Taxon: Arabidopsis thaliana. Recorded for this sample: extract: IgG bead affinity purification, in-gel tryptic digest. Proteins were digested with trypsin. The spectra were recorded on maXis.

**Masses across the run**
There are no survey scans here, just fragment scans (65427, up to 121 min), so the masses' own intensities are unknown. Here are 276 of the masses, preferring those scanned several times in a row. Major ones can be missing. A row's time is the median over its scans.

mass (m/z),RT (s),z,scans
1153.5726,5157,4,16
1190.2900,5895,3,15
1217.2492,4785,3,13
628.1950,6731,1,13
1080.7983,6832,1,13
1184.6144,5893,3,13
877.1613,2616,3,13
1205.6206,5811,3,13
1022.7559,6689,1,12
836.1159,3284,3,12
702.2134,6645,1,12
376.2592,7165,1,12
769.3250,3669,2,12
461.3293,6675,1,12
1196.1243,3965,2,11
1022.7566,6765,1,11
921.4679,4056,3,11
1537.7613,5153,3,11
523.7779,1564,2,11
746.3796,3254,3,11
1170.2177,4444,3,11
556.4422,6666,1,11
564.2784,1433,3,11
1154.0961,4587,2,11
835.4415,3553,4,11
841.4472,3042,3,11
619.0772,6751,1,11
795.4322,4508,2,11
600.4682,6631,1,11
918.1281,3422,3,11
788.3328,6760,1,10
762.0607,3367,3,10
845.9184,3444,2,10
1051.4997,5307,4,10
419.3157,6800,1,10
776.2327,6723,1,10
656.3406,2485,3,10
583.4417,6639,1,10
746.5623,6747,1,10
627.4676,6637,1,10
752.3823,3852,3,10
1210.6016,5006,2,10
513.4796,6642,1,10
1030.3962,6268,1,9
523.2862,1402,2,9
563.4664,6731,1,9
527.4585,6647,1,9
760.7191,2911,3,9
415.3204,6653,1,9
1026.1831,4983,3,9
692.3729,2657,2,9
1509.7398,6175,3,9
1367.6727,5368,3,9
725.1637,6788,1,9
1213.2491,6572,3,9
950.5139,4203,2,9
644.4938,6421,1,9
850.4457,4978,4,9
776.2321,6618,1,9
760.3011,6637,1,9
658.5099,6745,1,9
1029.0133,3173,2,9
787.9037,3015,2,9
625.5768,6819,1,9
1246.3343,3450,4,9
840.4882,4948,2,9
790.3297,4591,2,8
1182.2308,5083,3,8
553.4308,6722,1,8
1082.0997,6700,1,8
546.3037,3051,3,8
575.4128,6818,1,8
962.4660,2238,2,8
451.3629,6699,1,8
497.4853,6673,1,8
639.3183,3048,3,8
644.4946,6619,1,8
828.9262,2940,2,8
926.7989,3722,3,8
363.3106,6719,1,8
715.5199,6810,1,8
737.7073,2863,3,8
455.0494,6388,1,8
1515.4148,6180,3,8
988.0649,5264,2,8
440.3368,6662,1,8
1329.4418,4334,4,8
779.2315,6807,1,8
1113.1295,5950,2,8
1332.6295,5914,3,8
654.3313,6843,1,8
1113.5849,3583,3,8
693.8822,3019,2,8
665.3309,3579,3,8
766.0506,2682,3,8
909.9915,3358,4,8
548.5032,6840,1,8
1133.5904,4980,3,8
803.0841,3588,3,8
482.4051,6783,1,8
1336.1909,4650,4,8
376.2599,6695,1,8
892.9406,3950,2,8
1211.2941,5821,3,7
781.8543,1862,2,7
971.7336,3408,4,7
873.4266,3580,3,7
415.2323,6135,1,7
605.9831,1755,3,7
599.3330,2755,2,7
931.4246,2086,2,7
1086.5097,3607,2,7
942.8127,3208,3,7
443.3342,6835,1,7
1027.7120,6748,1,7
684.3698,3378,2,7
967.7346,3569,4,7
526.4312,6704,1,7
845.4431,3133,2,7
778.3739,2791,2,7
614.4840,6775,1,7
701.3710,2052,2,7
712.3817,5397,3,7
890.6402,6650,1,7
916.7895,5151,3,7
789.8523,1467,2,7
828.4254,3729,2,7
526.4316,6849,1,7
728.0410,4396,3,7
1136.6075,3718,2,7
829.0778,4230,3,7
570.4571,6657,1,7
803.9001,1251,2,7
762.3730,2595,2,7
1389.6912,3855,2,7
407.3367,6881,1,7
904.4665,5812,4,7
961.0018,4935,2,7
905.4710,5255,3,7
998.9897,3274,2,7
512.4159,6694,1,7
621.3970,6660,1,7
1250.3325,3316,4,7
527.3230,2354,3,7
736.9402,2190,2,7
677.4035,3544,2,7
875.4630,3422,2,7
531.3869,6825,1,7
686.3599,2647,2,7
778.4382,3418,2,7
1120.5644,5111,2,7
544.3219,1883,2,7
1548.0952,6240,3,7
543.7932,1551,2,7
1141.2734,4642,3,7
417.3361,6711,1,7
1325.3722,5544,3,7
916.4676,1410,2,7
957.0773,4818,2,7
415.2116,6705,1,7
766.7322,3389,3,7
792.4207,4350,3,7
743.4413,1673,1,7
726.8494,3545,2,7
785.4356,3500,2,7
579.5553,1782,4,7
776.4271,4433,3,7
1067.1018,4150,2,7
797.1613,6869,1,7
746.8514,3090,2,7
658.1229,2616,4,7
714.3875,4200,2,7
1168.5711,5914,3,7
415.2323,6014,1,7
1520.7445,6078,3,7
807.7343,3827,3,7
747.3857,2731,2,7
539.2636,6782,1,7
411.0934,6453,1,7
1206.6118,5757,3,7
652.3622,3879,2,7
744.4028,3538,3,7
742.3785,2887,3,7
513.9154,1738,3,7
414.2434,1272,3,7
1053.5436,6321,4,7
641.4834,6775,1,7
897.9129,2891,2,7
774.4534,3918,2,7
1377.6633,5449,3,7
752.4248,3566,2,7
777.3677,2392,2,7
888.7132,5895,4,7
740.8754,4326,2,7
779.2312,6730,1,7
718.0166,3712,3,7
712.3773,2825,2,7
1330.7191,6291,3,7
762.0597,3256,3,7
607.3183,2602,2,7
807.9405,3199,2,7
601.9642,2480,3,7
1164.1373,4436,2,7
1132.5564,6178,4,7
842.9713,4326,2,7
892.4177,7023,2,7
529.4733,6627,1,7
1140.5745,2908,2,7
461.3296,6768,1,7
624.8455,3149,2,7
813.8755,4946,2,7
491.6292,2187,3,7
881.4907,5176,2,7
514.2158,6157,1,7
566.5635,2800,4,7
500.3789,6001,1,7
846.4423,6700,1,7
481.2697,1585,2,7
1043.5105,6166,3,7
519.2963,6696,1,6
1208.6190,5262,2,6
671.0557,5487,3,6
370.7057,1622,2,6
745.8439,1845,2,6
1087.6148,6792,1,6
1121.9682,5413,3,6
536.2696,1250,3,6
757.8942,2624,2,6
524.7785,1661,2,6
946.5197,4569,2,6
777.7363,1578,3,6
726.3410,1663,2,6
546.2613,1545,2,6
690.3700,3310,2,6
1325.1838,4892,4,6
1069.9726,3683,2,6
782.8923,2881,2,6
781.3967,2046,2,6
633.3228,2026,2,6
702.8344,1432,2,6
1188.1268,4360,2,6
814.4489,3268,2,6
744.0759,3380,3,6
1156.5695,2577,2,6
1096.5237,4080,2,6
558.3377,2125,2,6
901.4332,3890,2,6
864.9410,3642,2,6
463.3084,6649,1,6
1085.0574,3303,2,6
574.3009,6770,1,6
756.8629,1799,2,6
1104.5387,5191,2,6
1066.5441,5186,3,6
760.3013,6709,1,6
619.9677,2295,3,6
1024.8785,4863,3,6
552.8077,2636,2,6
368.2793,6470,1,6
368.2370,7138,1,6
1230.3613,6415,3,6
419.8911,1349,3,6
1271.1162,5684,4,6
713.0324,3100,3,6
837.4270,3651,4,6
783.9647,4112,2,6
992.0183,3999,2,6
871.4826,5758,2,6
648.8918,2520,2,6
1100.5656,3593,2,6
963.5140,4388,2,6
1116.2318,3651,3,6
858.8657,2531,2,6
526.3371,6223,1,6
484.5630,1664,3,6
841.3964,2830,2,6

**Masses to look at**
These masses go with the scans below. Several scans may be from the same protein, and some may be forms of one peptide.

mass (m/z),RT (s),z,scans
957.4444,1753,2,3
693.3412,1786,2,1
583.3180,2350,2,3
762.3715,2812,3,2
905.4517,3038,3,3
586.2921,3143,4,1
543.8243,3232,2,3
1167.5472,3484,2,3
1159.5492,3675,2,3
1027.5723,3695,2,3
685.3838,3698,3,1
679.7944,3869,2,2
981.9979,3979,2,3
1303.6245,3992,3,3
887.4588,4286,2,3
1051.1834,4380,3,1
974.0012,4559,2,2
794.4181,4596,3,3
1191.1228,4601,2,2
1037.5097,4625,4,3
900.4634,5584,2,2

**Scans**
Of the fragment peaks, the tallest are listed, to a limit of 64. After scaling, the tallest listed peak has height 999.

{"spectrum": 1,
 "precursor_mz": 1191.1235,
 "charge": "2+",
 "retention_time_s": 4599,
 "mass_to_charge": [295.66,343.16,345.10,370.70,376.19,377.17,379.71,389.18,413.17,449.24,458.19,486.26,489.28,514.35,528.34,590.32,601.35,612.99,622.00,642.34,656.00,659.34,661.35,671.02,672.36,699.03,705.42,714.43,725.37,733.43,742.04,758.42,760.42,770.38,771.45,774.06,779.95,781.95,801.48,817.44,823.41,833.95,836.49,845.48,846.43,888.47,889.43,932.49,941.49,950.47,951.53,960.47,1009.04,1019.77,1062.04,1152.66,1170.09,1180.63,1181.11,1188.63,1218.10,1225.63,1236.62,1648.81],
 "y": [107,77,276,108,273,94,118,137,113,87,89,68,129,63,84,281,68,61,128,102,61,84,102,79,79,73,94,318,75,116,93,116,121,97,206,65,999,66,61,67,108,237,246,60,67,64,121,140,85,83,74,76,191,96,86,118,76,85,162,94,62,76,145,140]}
ID: LTSLLGFGINEPWVEYLSNTK
Confidence in the match: 0.60
Protein: Magnesium-chelatase subunit ChlH, chloroplastic (CHLH, Q9FNB0), if the peptide is right
Peak identities: y4 = 449.24, b5 = 528.34, b7-H2O = 714.43, y6 = 725.37, b8-H2O = 771.45, b12-NH3 = 1225.63, y10 = 1236.62

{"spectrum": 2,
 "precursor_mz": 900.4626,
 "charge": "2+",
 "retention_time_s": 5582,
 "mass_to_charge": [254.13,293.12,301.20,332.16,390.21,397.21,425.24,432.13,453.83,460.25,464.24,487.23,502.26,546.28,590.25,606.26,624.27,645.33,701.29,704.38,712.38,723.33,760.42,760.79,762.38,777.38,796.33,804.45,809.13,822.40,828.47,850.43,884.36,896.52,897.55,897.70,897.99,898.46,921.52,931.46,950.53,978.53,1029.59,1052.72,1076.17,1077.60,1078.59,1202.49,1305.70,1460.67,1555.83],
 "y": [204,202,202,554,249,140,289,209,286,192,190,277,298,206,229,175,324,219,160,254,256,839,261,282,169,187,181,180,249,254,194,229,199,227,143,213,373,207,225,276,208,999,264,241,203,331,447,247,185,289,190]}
ID: (+26)-FASYEVVGYLVEELR
Confidence in the match: 0.90
Protein: Magnesium-chelatase subunit ChlH, chloroplastic (CHLH, Q9FNB0)
Peak identities: b3 = 332.16, y4 = 546.28, b5-H2O = 606.26, b5 = 624.27, b6 = 723.33, b7 = 822.40, y7 = 921.52, y8 = 978.53, y9 = 1077.60, y11 = 1305.70, y13 = 1555.83

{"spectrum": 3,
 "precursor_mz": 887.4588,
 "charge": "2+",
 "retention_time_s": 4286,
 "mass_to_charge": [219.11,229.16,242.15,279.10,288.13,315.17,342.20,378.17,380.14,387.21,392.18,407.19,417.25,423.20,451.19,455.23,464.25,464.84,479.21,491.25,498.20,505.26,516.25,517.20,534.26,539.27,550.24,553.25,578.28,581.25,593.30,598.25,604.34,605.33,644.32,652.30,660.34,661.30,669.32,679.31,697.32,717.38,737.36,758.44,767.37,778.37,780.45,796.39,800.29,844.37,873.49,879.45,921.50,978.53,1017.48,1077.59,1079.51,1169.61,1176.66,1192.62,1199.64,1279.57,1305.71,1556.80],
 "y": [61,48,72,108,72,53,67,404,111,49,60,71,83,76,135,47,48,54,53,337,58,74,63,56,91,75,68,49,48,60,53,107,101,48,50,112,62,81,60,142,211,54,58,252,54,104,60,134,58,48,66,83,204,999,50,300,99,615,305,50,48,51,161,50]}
Compared with scan 2, the neutral mass is about 26.01 Da lighter. The peaks in common include that scan's y7, y8, y9 and y11. Moved by the same mass: that scan's b5 to 598.25, b6 to 697.32, b7 to 796.39.
ID: FASYEVVGYLVEELR
Confidence in the match: 0.99
Protein: Magnesium-chelatase subunit ChlH, chloroplastic (CHLH, Q9FNB0)
Peak identities: b2 = 219.11, b3-H2O = 288.13, internal SYE = 380.14, internal YEV = 392.18, y3 = 417.25, b4-H2O = 451.19, internal SYEV = 479.21, internal YLVE = 505.26, b5 = 598.25, a6 = 669.32, b6-H2O = 679.31, b6 = 697.32, y6 = 758.44, b7-H2O = 778.37, b7 = 796.39, y7 = 921.50, y8 = 978.53, y9 = 1077.59, y10 = 1176.66, y11 = 1305.71
Likely co-fragmented peptide: DYVLLPQEVWNQLR (2+), giving b2 = 279.10, b3 = 378.17, b4 = 491.25, b5 = 604.34, y9 = 1169.61

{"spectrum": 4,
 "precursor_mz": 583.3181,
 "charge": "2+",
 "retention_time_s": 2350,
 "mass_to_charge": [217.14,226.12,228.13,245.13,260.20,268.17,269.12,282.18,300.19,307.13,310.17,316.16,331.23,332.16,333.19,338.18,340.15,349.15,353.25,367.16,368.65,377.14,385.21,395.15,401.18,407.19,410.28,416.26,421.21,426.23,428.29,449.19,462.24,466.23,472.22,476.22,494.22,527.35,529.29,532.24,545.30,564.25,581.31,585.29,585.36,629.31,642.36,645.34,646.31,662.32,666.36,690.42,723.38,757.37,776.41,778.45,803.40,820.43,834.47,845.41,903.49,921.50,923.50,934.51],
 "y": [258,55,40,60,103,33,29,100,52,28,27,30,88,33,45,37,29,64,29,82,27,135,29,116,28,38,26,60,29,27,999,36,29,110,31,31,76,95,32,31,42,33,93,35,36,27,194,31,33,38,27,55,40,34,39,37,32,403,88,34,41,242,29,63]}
ID: MISGSYVPALK
Confidence in the match: 0.99
Protein: Magnesium-chelatase subunit ChlH, chloroplastic (CHLH, Q9FNB0)
Peak identities: a2 = 217.14, b2 = 245.13, y2 = 260.20, internal PAL = 282.18, y3 = 331.23, b3 = 332.16, internal SGSY = 395.15, internal GSYV = 407.19, y4-H2O = 410.28, y4 = 428.29, b5 = 476.22, y5 = 527.35, y6 = 690.42, y8 = 834.47, y9-H2O = 903.49, y9 = 921.50

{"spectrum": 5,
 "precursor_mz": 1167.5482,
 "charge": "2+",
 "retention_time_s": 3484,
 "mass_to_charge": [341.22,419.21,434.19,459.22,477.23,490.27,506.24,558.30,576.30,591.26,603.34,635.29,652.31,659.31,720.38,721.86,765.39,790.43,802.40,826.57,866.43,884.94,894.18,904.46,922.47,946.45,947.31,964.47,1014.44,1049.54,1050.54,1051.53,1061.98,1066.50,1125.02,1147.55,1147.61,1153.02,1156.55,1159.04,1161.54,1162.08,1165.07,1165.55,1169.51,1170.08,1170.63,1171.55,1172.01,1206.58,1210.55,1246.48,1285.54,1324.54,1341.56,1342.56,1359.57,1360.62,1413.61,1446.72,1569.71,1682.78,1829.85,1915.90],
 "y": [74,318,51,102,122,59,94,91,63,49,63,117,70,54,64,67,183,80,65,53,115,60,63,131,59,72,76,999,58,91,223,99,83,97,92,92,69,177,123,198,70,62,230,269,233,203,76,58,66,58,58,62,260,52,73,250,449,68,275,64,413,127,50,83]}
ID: AYGNVFIGVQPTFGYEGDPM(ox)R
Confidence in the match: 0.90
Protein: Magnesium-chelatase subunit ChlH, chloroplastic (CHLH, Q9FNB0)
Peak identities: y3 = 419.21, y5 = 591.26, b6-NH3 = 635.29, b6 = 652.31, b7 = 765.39, b9-NH3 = 904.46, b10 = 1049.54, precursor-NH3++ = 1159.04, y11 = 1285.54, y12 = 1413.61, y14 = 1569.71, y15 = 1682.78, y16 = 1829.85, b18 = 1915.90

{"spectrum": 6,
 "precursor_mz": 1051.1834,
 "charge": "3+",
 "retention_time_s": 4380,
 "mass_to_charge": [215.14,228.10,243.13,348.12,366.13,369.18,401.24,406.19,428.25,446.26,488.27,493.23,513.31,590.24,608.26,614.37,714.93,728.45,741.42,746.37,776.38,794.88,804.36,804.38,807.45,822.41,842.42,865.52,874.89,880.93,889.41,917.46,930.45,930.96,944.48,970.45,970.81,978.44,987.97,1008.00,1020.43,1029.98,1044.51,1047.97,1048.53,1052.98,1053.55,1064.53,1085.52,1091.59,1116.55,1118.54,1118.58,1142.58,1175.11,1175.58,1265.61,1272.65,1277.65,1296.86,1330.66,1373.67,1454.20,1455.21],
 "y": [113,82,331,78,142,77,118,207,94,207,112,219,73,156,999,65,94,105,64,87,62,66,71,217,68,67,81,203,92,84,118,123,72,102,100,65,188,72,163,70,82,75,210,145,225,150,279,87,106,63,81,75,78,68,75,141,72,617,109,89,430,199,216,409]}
ID: IEYSDPVLFLDTGIWHPLAPTM(ox)YDDVK
Confidence in the match: 0.90
Protein: Magnesium-chelatase subunit ChlH, chloroplastic (CHLH, Q9FNB0)
Peak identities: a2 = 215.14, b2 = 243.13, internal YSD = 366.13, b3 = 406.19, b4 = 493.23, b5-H2O = 590.24, b5 = 608.26, a7 = 776.38, y13++ = 794.88, b7 = 804.38, y14-H2O++ = 842.42, b8 = 917.46, y16++ = 930.45, y16++ iso1 = 930.96, y17++ = 987.97, y18++ = 1044.51, b9 = 1064.53, y11 = 1265.61, y22++ = 1272.65, y24++ = 1373.67, y25++ = 1455.21

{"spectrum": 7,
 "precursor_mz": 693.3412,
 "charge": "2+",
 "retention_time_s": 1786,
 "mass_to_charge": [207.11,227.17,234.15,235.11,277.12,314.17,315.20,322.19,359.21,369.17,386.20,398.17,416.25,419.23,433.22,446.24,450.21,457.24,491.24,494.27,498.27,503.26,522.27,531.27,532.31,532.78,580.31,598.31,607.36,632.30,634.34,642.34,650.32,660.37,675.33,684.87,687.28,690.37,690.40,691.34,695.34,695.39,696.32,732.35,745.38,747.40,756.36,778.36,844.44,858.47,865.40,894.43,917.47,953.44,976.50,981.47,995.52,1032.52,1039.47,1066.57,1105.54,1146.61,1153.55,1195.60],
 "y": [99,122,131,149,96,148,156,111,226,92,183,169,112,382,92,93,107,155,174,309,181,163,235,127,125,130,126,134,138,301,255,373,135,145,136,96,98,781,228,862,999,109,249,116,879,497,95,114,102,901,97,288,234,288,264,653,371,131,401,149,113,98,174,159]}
ID: LGSFSM(ox)SQLGQSK
Confidence in the match: 0.99
Protein: Magnesium-chelatase subunit ChlH, chloroplastic (CHLH, Q9FNB0)
Peak identities: y2 = 234.15, y4 = 419.23, y9++ = 491.24, y5 = 532.31, y6-H2O = 642.34, y6 = 660.37, y7 = 747.40, y8 = 894.43, y9-CH4SO = 917.47, y9 = 981.47

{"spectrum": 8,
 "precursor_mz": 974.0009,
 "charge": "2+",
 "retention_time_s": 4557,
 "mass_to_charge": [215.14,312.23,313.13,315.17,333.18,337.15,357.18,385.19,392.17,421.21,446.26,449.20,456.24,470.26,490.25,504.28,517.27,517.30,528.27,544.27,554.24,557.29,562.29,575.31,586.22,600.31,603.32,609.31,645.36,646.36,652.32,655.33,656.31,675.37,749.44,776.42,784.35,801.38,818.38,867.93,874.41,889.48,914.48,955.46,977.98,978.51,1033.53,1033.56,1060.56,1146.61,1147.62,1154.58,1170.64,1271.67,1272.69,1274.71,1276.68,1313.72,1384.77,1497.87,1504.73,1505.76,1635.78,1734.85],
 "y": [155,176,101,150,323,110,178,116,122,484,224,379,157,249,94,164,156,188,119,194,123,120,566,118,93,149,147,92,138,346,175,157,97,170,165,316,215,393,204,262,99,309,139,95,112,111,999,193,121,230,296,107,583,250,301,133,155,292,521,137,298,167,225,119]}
ID: LVVMDNELGSLMQALEGK
Confidence in the match: 0.99
Protein: Magnesium-chelatase subunit ChlH, chloroplastic (CHLH, Q9FNB0)
Peak identities: b3 = 312.23, y3-H2O = 315.17, y3 = 333.18, internal NEL = 357.18, y4 = 446.26, y10++ = 517.27, y5 = 517.30, y6 = 645.36, b7-NH3 = 784.35, b7 = 801.38, y15++ = 818.38, y16++ = 867.93, y8 = 889.48, b8 = 914.48, y10 = 1033.53, y11 = 1146.61, y11 iso1 = 1147.62, b11-NH3 = 1154.58, y14 = 1504.73, y15 = 1635.78, y16 = 1734.85

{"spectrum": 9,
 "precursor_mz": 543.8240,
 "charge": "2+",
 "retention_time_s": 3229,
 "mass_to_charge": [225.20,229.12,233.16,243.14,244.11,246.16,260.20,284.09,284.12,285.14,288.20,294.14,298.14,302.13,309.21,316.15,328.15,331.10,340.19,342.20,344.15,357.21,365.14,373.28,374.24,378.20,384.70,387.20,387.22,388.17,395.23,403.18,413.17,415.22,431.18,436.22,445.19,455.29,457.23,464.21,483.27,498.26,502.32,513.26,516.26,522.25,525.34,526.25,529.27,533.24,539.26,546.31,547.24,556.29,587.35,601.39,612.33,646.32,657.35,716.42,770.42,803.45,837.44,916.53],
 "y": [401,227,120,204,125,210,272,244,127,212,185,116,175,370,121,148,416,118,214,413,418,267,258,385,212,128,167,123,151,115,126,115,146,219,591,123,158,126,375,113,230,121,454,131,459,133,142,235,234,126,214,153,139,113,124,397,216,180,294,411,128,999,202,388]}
ID: GILSDVELLK
Confidence in the match: 0.99
Protein: Magnesium-chelatase subunit ChlH, chloroplastic (CHLH, Q9FNB0)
Peak identities: y2 = 260.20, internal SDV-H2O = 284.12, internal LSD-H2O = 298.14, internal SDV = 302.13, internal LSD = 316.15, internal VEL = 342.20, internal DVE = 344.15, y3 = 373.28, internal LSDV = 415.22, internal SDVE = 431.18, internal VELL = 455.29, internal DVEL = 457.23, y4 = 502.32, y5 = 601.39, y6 = 716.42, y7 = 803.45, y8 = 916.53

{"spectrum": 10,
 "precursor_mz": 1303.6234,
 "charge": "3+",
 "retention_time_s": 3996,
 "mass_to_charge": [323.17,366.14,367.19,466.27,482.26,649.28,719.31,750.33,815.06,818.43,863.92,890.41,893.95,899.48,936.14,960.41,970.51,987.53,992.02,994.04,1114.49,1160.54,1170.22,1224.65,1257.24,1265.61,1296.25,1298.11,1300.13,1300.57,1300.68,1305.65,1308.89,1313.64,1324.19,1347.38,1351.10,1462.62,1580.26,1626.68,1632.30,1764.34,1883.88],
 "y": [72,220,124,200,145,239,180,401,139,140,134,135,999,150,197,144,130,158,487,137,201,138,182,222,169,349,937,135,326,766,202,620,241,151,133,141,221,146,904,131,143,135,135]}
ID: EYQDLTPYANALEENWGKPPGNLNSDGENLLVYGK
Confidence in the match: 0.60
Protein: Magnesium-chelatase subunit ChlH, chloroplastic (CHLH, Q9FNB0), if the peptide is right
Peak identities: y3 = 367.19, y4 = 466.27, b5 = 649.28, b6 = 750.33, y17++ = 893.95, y23++ = 1265.61, y24-NH3++ = 1313.64, y29++ = 1580.26

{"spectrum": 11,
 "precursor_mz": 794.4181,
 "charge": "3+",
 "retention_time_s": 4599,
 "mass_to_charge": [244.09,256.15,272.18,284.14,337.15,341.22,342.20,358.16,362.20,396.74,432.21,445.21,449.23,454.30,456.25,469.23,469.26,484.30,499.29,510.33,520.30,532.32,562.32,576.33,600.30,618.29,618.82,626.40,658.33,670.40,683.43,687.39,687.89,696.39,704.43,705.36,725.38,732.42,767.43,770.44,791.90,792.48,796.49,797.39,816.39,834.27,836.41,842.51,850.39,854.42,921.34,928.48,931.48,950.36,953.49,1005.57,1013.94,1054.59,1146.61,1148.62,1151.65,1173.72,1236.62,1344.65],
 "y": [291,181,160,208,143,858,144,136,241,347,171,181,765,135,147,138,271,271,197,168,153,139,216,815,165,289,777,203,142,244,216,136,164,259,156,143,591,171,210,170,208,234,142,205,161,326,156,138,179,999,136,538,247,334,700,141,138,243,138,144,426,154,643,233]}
ID: LTSLLGFGINEPWVEYLSNTK
Confidence in the match: 0.90
Protein: Magnesium-chelatase subunit ChlH, chloroplastic (CHLH, Q9FNB0)
Peak identities: y3 = 362.20, y4-NH3 = 432.21, y4 = 449.23, b5-H2O = 510.33, y5 = 562.32, y10++ = 618.82, a7 = 704.43, y6 = 725.38, b7 = 732.42, y7-H2O = 836.41, y7 = 854.42, y8 = 953.49, y10 = 1236.62

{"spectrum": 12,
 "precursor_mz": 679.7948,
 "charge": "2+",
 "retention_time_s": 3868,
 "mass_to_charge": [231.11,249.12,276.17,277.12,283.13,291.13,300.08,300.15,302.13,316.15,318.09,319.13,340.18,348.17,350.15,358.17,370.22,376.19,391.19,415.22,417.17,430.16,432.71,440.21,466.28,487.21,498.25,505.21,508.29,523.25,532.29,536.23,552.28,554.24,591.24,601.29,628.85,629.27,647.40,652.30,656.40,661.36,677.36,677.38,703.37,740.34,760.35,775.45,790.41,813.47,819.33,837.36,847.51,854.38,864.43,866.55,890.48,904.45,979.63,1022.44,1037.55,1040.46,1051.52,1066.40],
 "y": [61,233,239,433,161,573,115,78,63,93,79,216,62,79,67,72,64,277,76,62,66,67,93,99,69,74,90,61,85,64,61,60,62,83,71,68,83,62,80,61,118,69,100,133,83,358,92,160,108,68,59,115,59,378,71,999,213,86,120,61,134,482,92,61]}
ID: (+26)-EYWNWYDTR
Confidence in the match: 0.85
Protein: Magnesium-chelatase subunit ChlH, chloroplastic (CHLH, Q9FNB0)
Peak identities: y2 = 276.17, a2 = 291.13, b2 = 319.13, y3 = 391.19, b3-H2O = 487.21, b3 = 505.21, y5 = 740.34, y6-NH3 = 837.36, y6 = 854.38, y7-H2O = 1022.44, y7 = 1040.46, b7-NH3 = 1066.40

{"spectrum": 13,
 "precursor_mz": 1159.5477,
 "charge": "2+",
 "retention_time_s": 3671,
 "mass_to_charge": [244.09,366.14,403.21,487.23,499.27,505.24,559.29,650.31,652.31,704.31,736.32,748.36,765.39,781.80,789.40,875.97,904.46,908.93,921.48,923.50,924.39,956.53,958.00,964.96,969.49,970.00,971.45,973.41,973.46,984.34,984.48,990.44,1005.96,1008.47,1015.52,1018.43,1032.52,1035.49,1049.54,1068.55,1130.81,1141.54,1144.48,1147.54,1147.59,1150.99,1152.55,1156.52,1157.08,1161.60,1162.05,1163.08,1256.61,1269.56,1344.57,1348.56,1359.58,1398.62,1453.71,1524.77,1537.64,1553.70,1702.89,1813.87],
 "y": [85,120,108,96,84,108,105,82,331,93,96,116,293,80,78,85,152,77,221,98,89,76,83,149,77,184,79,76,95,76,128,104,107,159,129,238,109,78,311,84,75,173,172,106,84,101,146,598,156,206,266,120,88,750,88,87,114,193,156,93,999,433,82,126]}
Compared with scan 5, this peptide measures about 16.00 Da lighter. Recurring here: scan 5's b6, b7 and b10. Moved by the same mass: that scan's y3 to 403.21, y11 to 1269.56, y14 to 1553.70, y16 to 1813.87.
ID: AYGNVFIGVQPTFGYEGDPMR
Confidence in the match: 0.90
Protein: Magnesium-chelatase subunit ChlH, chloroplastic (CHLH, Q9FNB0)
Peak identities: y3 = 403.21, b5-H2O = 487.23, b5 = 505.24, b6 = 652.31, y6 = 704.31, b7-NH3 = 748.36, b7 = 765.39, b9-NH3 = 904.46, b9 = 921.48, y8 = 924.39, b10-NH3 = 1032.52, b10 = 1049.54, y11 = 1269.56, y14 = 1553.70, y16 = 1813.87

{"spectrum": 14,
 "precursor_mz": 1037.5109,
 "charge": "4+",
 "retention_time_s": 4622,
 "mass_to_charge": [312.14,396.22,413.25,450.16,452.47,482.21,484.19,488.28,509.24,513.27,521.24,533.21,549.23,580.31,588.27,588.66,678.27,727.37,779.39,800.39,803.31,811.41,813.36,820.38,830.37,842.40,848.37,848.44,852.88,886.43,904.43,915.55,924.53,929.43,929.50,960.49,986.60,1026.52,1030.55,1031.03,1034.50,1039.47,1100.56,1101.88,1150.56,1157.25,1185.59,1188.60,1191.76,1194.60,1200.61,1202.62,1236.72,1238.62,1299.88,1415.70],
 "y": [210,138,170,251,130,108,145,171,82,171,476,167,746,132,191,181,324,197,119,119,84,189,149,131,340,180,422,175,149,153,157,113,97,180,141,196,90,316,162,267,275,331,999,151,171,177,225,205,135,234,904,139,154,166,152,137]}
ID: DGYNVEGLPENAETLIEEIIHDKEAQFSSPNLNVAYK
Confidence in the match: 0.60
Protein: Magnesium-chelatase subunit ChlH, chloroplastic (CHLH, Q9FNB0), if the peptide is right
Peak identities: b4 = 450.16, a5 = 521.24, b5 = 549.23, b6 = 678.27, y21+++ = 811.41, b8-H2O = 830.37, b8 = 848.37, y15++ = 848.44, y18++ = 1031.03, y29+++ = 1100.56, y31+++ = 1157.25

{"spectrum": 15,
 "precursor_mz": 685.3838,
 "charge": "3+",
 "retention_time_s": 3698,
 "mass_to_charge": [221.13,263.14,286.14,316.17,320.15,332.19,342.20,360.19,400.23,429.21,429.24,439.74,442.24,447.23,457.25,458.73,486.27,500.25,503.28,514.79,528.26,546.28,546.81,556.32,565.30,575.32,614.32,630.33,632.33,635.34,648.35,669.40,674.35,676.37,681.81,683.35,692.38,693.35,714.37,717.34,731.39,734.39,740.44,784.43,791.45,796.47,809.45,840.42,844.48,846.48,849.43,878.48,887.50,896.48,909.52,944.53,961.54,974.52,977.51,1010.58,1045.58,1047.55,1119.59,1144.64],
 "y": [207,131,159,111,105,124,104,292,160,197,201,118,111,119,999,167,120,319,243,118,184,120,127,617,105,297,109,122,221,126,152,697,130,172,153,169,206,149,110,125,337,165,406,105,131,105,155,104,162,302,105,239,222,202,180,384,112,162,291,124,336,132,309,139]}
ID: QPIVNSAVSLTGFALVGGPAR
Confidence in the match: 0.99
Protein: Magnesium-chelatase subunit ChlH, chloroplastic (CHLH, Q9FNB0)
Peak identities: internal FAL = 332.19, y4 = 400.23, y5 = 457.25, y6 = 556.32, y7 = 669.40, b7-H2O = 692.38, b7-NH3 = 693.35, y8 = 740.44, b8-H2O = 791.45, b8 = 809.45, b9-H2O = 878.48, y9 = 887.50, b9 = 896.48, y10 = 944.53, y11 = 1045.58

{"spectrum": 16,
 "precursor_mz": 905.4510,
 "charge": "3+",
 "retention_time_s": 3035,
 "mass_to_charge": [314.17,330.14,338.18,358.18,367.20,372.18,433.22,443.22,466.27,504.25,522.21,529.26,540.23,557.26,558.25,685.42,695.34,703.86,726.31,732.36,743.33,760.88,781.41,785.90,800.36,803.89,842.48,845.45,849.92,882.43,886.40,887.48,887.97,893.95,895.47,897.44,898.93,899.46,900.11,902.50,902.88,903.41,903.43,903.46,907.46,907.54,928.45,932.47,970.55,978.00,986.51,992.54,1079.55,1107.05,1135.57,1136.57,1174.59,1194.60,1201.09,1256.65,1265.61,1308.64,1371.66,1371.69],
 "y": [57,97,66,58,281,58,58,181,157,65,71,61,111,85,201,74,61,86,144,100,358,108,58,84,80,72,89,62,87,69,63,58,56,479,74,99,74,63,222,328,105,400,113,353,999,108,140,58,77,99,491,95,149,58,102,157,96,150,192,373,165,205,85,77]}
ID: ALEENWGKPPGNLNSDGENLLVYGK
Confidence in the match: 0.99
Protein: Magnesium-chelatase subunit ChlH, chloroplastic (CHLH, Q9FNB0)
Peak identities: b3 = 314.17, y3 = 367.20, y4 = 466.27, b9-H2O++ = 504.25, a5 = 529.26, b5-NH3 = 540.23, b5 = 557.26, b13-NH3++ = 695.34, b13++ = 703.86, b6-NH3 = 726.31, b6 = 743.33, b14++ = 760.88, b7 = 800.36, y17++ = 893.95, precursor-H2O+++ = 899.46, b8 = 928.45, y19-NH3++ = 978.00, y19++ = 986.51, y9 = 992.54, y20++ = 1079.55, y21++ = 1136.57, b22++ = 1174.59, y11 = 1194.60, y22++ = 1201.09, y23++ = 1265.61, y12 = 1308.64

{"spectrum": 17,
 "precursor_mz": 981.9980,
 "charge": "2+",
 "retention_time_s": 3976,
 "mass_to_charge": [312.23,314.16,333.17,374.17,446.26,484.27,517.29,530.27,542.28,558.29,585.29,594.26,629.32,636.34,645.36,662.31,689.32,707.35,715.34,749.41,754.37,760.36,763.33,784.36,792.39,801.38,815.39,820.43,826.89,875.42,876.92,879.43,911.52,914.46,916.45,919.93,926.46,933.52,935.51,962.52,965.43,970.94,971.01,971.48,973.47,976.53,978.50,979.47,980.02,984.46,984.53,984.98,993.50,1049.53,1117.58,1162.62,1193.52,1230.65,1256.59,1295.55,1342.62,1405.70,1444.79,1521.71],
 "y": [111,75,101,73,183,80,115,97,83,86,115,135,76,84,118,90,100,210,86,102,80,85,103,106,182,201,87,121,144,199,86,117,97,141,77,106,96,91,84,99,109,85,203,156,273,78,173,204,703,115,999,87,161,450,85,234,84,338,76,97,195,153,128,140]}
Relative to scan 8, the neutral mass is about 15.99 Da heavier. Recurring here: that scan's b3, b7, b8, y3, y4, y5 and y6. Shifted by that mass: scan 8's y10 to 1049.53, y11 to 1162.62.
ID: LVVMDNELGSLM(ox)QALEGK
Confidence in the match: 0.99
Protein: Magnesium-chelatase subunit ChlH, chloroplastic (CHLH, Q9FNB0)
Peak identities: b3 = 312.23, y3 = 333.17, y4 = 446.26, y5 = 517.29, b5 = 558.29, y6 = 645.36, b7-NH3 = 784.36, y7 = 792.39, b7 = 801.38, b8 = 914.46, y17-H2O++ = 916.45, b9 = 971.48, precursor-NH3++ = 973.47, y10 = 1049.53, y11 = 1162.62, y13 = 1405.70

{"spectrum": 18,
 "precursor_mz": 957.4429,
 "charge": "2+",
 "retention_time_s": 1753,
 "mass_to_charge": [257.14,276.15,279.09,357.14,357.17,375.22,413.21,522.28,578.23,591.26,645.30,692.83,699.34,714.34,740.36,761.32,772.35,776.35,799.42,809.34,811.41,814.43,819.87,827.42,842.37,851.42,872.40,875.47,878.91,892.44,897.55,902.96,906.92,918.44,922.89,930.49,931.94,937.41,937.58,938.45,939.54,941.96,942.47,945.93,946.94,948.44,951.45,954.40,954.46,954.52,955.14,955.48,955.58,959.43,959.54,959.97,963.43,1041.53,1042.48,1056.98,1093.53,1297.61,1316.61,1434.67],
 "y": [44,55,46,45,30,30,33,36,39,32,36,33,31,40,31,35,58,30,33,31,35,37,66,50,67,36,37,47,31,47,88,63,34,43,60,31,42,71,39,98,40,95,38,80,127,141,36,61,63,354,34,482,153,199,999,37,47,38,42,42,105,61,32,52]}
ID: SASPHHGFAAYYSYVEK
Confidence in the match: 0.90
Protein: Magnesium-chelatase subunit ChlH, chloroplastic (CHLH, Q9FNB0)
Peak identities: y2 = 276.15, y3 = 375.22, b14-H2O++ = 761.32, b15++ = 819.87, precursor-H2O++ = 948.44, y7 = 951.45, b10 = 963.43, y9 = 1093.53, y11 = 1297.61, y12 = 1434.67

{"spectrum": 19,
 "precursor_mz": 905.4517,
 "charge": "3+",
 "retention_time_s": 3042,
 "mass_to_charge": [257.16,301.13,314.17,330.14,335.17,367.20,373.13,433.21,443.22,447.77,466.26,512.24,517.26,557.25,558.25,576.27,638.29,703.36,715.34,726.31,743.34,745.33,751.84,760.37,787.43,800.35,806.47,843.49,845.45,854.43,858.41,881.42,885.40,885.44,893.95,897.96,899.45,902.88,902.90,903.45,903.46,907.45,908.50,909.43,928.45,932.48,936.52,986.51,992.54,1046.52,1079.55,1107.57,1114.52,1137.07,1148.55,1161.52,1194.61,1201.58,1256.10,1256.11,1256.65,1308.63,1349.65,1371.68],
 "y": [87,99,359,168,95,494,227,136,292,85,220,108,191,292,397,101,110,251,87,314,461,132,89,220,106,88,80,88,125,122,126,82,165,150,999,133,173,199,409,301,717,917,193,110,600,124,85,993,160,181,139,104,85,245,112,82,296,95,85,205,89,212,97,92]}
Same precursor as scan 16 and at about the same time. Shared peaks include that scan's y3, y4, y9, y11, y12, y17++, y19++ and y20++.
ID: ALEENWGKPPGNLNSDGENLLVYGK
Confidence in the match: 0.99
Protein: Magnesium-chelatase subunit ChlH, chloroplastic (CHLH, Q9FNB0)
Peak identities: internal NW = 301.13, b3 = 314.17, y3 = 367.20, internal EEN = 373.13, b4 = 443.22, y4 = 466.26, b5 = 557.25, a6 = 715.34, b6-NH3 = 726.31, b6 = 743.34, b7 = 800.35, y7 = 806.47, b17-H2O++ = 881.42, y17-NH3++ = 885.44, y17++ = 893.95, precursor-H2O+++ = 899.45, b8 = 928.45, y19++ = 986.51, y9 = 992.54, y20++ = 1079.55, y10 = 1107.57, y11 = 1194.61, b23++ = 1256.11, y12 = 1308.63

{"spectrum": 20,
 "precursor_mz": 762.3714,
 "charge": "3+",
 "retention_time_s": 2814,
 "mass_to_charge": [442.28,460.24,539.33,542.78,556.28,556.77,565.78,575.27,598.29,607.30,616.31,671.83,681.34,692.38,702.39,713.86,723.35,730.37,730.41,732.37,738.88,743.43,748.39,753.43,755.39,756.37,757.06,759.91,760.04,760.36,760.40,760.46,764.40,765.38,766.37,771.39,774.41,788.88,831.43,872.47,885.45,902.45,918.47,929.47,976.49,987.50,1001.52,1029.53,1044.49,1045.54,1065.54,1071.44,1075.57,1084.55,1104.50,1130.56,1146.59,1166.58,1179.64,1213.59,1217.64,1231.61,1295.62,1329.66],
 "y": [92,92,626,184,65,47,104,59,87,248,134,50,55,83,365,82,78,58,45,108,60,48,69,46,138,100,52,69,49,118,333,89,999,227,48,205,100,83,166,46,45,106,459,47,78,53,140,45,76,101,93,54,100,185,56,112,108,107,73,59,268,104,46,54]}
ID: QC(cam)NLDKDVDLPDEGLELSPK
Confidence in the match: 0.90
Protein: Magnesium-chelatase subunit ChlH, chloroplastic (CHLH, Q9FNB0)
Peak identities: y10++ = 542.78, y7 = 743.43, precursor-H2O+++ = 756.37, y8 = 872.47, y16++ = 885.45, y9 = 987.50, b9-NH3 = 1071.44, y10 = 1084.55

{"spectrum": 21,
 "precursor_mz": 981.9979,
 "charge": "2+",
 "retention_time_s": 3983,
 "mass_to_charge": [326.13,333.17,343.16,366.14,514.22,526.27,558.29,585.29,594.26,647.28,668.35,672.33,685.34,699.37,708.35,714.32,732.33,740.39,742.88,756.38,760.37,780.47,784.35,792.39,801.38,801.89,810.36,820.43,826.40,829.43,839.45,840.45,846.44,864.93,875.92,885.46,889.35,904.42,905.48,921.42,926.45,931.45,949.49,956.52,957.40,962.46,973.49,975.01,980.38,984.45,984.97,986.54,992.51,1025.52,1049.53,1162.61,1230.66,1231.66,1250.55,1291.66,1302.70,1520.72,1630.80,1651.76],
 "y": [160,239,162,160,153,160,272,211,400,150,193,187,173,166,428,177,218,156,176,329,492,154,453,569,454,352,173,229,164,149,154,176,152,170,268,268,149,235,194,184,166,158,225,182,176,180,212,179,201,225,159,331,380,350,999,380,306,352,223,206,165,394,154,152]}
The same precursor as scan 17 and at about the same time. The peaks in common include scan 17's b5, b7, y3, y7, y10 and y11.
ID: LVVMDNELGSLM(ox)QALEGK
Confidence in the match: 0.99
Protein: Magnesium-chelatase subunit ChlH, chloroplastic (CHLH, Q9FNB0)
Peak identities: y3 = 333.17, b5 = 558.29, b6 = 672.33, b7-NH3 = 784.35, y7 = 792.39, b7 = 801.38, y15++ = 826.40, y16++ = 875.92, y8 = 905.48, precursor-NH3++ = 973.49, y9 = 992.51, y10 = 1049.53, y11 = 1162.61, y12 = 1291.66, y14 = 1520.72, b15 = 1630.80, y15 = 1651.76

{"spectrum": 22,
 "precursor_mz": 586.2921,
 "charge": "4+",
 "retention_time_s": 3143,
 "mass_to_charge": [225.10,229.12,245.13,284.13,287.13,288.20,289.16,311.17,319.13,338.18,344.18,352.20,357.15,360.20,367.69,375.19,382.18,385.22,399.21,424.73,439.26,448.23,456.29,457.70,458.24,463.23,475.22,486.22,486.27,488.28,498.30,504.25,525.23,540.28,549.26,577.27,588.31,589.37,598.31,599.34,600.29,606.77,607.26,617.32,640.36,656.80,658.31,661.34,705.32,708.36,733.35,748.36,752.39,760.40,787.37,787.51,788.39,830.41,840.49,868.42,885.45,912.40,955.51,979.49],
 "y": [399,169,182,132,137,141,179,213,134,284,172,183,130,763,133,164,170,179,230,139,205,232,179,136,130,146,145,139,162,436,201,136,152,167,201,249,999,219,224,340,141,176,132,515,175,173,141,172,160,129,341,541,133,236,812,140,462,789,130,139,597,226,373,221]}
ID: SHIVTGDDSHYVAVIMELEAR
Confidence in the match: 0.99
Protein: Magnesium-chelatase subunit ChlH, chloroplastic (CHLH, Q9FNB0)
Peak identities: b2 = 225.10, b6-H2O++ = 289.16, b3 = 338.18, y3 = 375.19, y4 = 488.28, b10++ = 525.23, y5-NH3 = 600.29, b11++ = 606.77, y5 = 617.32, y6 = 748.36, y20+++ = 752.39, b9 = 912.40

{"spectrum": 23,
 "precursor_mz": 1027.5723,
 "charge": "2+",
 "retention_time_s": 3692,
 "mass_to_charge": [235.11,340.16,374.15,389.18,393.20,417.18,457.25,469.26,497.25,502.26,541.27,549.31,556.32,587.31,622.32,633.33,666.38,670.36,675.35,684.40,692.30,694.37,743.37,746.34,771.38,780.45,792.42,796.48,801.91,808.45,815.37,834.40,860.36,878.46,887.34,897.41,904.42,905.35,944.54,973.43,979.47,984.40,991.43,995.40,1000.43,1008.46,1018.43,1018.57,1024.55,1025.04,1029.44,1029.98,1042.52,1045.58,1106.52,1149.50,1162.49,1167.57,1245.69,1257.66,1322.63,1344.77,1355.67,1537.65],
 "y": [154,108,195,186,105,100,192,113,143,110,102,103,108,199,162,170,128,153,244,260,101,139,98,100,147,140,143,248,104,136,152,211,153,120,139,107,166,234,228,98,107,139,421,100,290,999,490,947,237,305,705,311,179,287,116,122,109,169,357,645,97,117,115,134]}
Same neutral mass as scan 15, in a different charge state and at about the same time. Recurring here: scan 15's y5, y6, y10 and y11.
ID: QPIVNSAVSLTGFALVGGPAR
Confidence in the match: 0.90
Protein: Magnesium-chelatase subunit ChlH, chloroplastic (CHLH, Q9FNB0)
Peak identities: y5 = 457.25, y6 = 556.32, b6-NH3 = 622.32, b8-NH3 = 792.42, b9-H2O = 878.46, y10 = 944.54, precursor-H2O++ = 1018.57, y11 = 1045.58, y13 = 1245.69, y14 = 1344.77

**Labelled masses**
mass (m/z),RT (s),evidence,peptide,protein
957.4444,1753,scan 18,SASPHHGFAAYYSYVEK,CHLH
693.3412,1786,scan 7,LGSFSM(ox)SQLGQSK,CHLH
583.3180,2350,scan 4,MISGSYVPALK,CHLH
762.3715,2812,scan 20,QC(cam)NLDKDVDLPDEGLELSPK,CHLH
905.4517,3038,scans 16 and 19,ALEENWGKPPGNLNSDGENLLVYGK,CHLH
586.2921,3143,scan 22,SHIVTGDDSHYVAVIMELEAR,CHLH
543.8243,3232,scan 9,GILSDVELLK,CHLH
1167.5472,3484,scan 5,AYGNVFIGVQPTFGYEGDPM(ox)R,CHLH
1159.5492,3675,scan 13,AYGNVFIGVQPTFGYEGDPMR,CHLH
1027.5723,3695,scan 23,QPIVNSAVSLTGFALVGGPAR,CHLH
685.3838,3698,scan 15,QPIVNSAVSLTGFALVGGPAR,CHLH
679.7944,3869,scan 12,(+26)-EYWNWYDTR,CHLH
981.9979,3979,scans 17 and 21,LVVMDNELGSLM(ox)QALEGK,CHLH
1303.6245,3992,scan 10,EYQDLTPYANALEENWGKPPGNLNSDGENLLVYGK (uncertain),"CHLH, if the peptide is right"
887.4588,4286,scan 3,FASYEVVGYLVEELR,CHLH
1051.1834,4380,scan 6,IEYSDPVLFLDTGIWHPLAPTM(ox)YDDVK,CHLH
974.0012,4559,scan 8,LVVMDNELGSLMQALEGK,CHLH
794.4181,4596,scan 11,LTSLLGFGINEPWVEYLSNTK,CHLH
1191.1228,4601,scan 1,LTSLLGFGINEPWVEYLSNTK (uncertain),"CHLH, if the peptide is right"
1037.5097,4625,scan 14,DGYNVEGLPENAETLIEEIIHDKEAQFSSPNLNVAYK (uncertain),"CHLH, if the peptide is right"
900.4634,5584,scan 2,(+26)-FASYEVVGYLVEELR,CHLH

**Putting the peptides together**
- Scans 2, 3, 4, 5, 6, 7, 8, 9, 11, 12, 13, 15, 16, 17, 18, 19, 20, 21, 22 and 23: 14 peptides of Magnesium-chelatase subunit ChlH, chloroplastic (CHLH, Q9FNB0). These scans cover residues 106-120, 181-193, 260-270, 274-309, 331-351, 380-400, 588-633, 639-655, 768-787, 866-875, 906-926 and 948-965 of its 1381 residues. Scans 1, 10 and 14 may belong here too.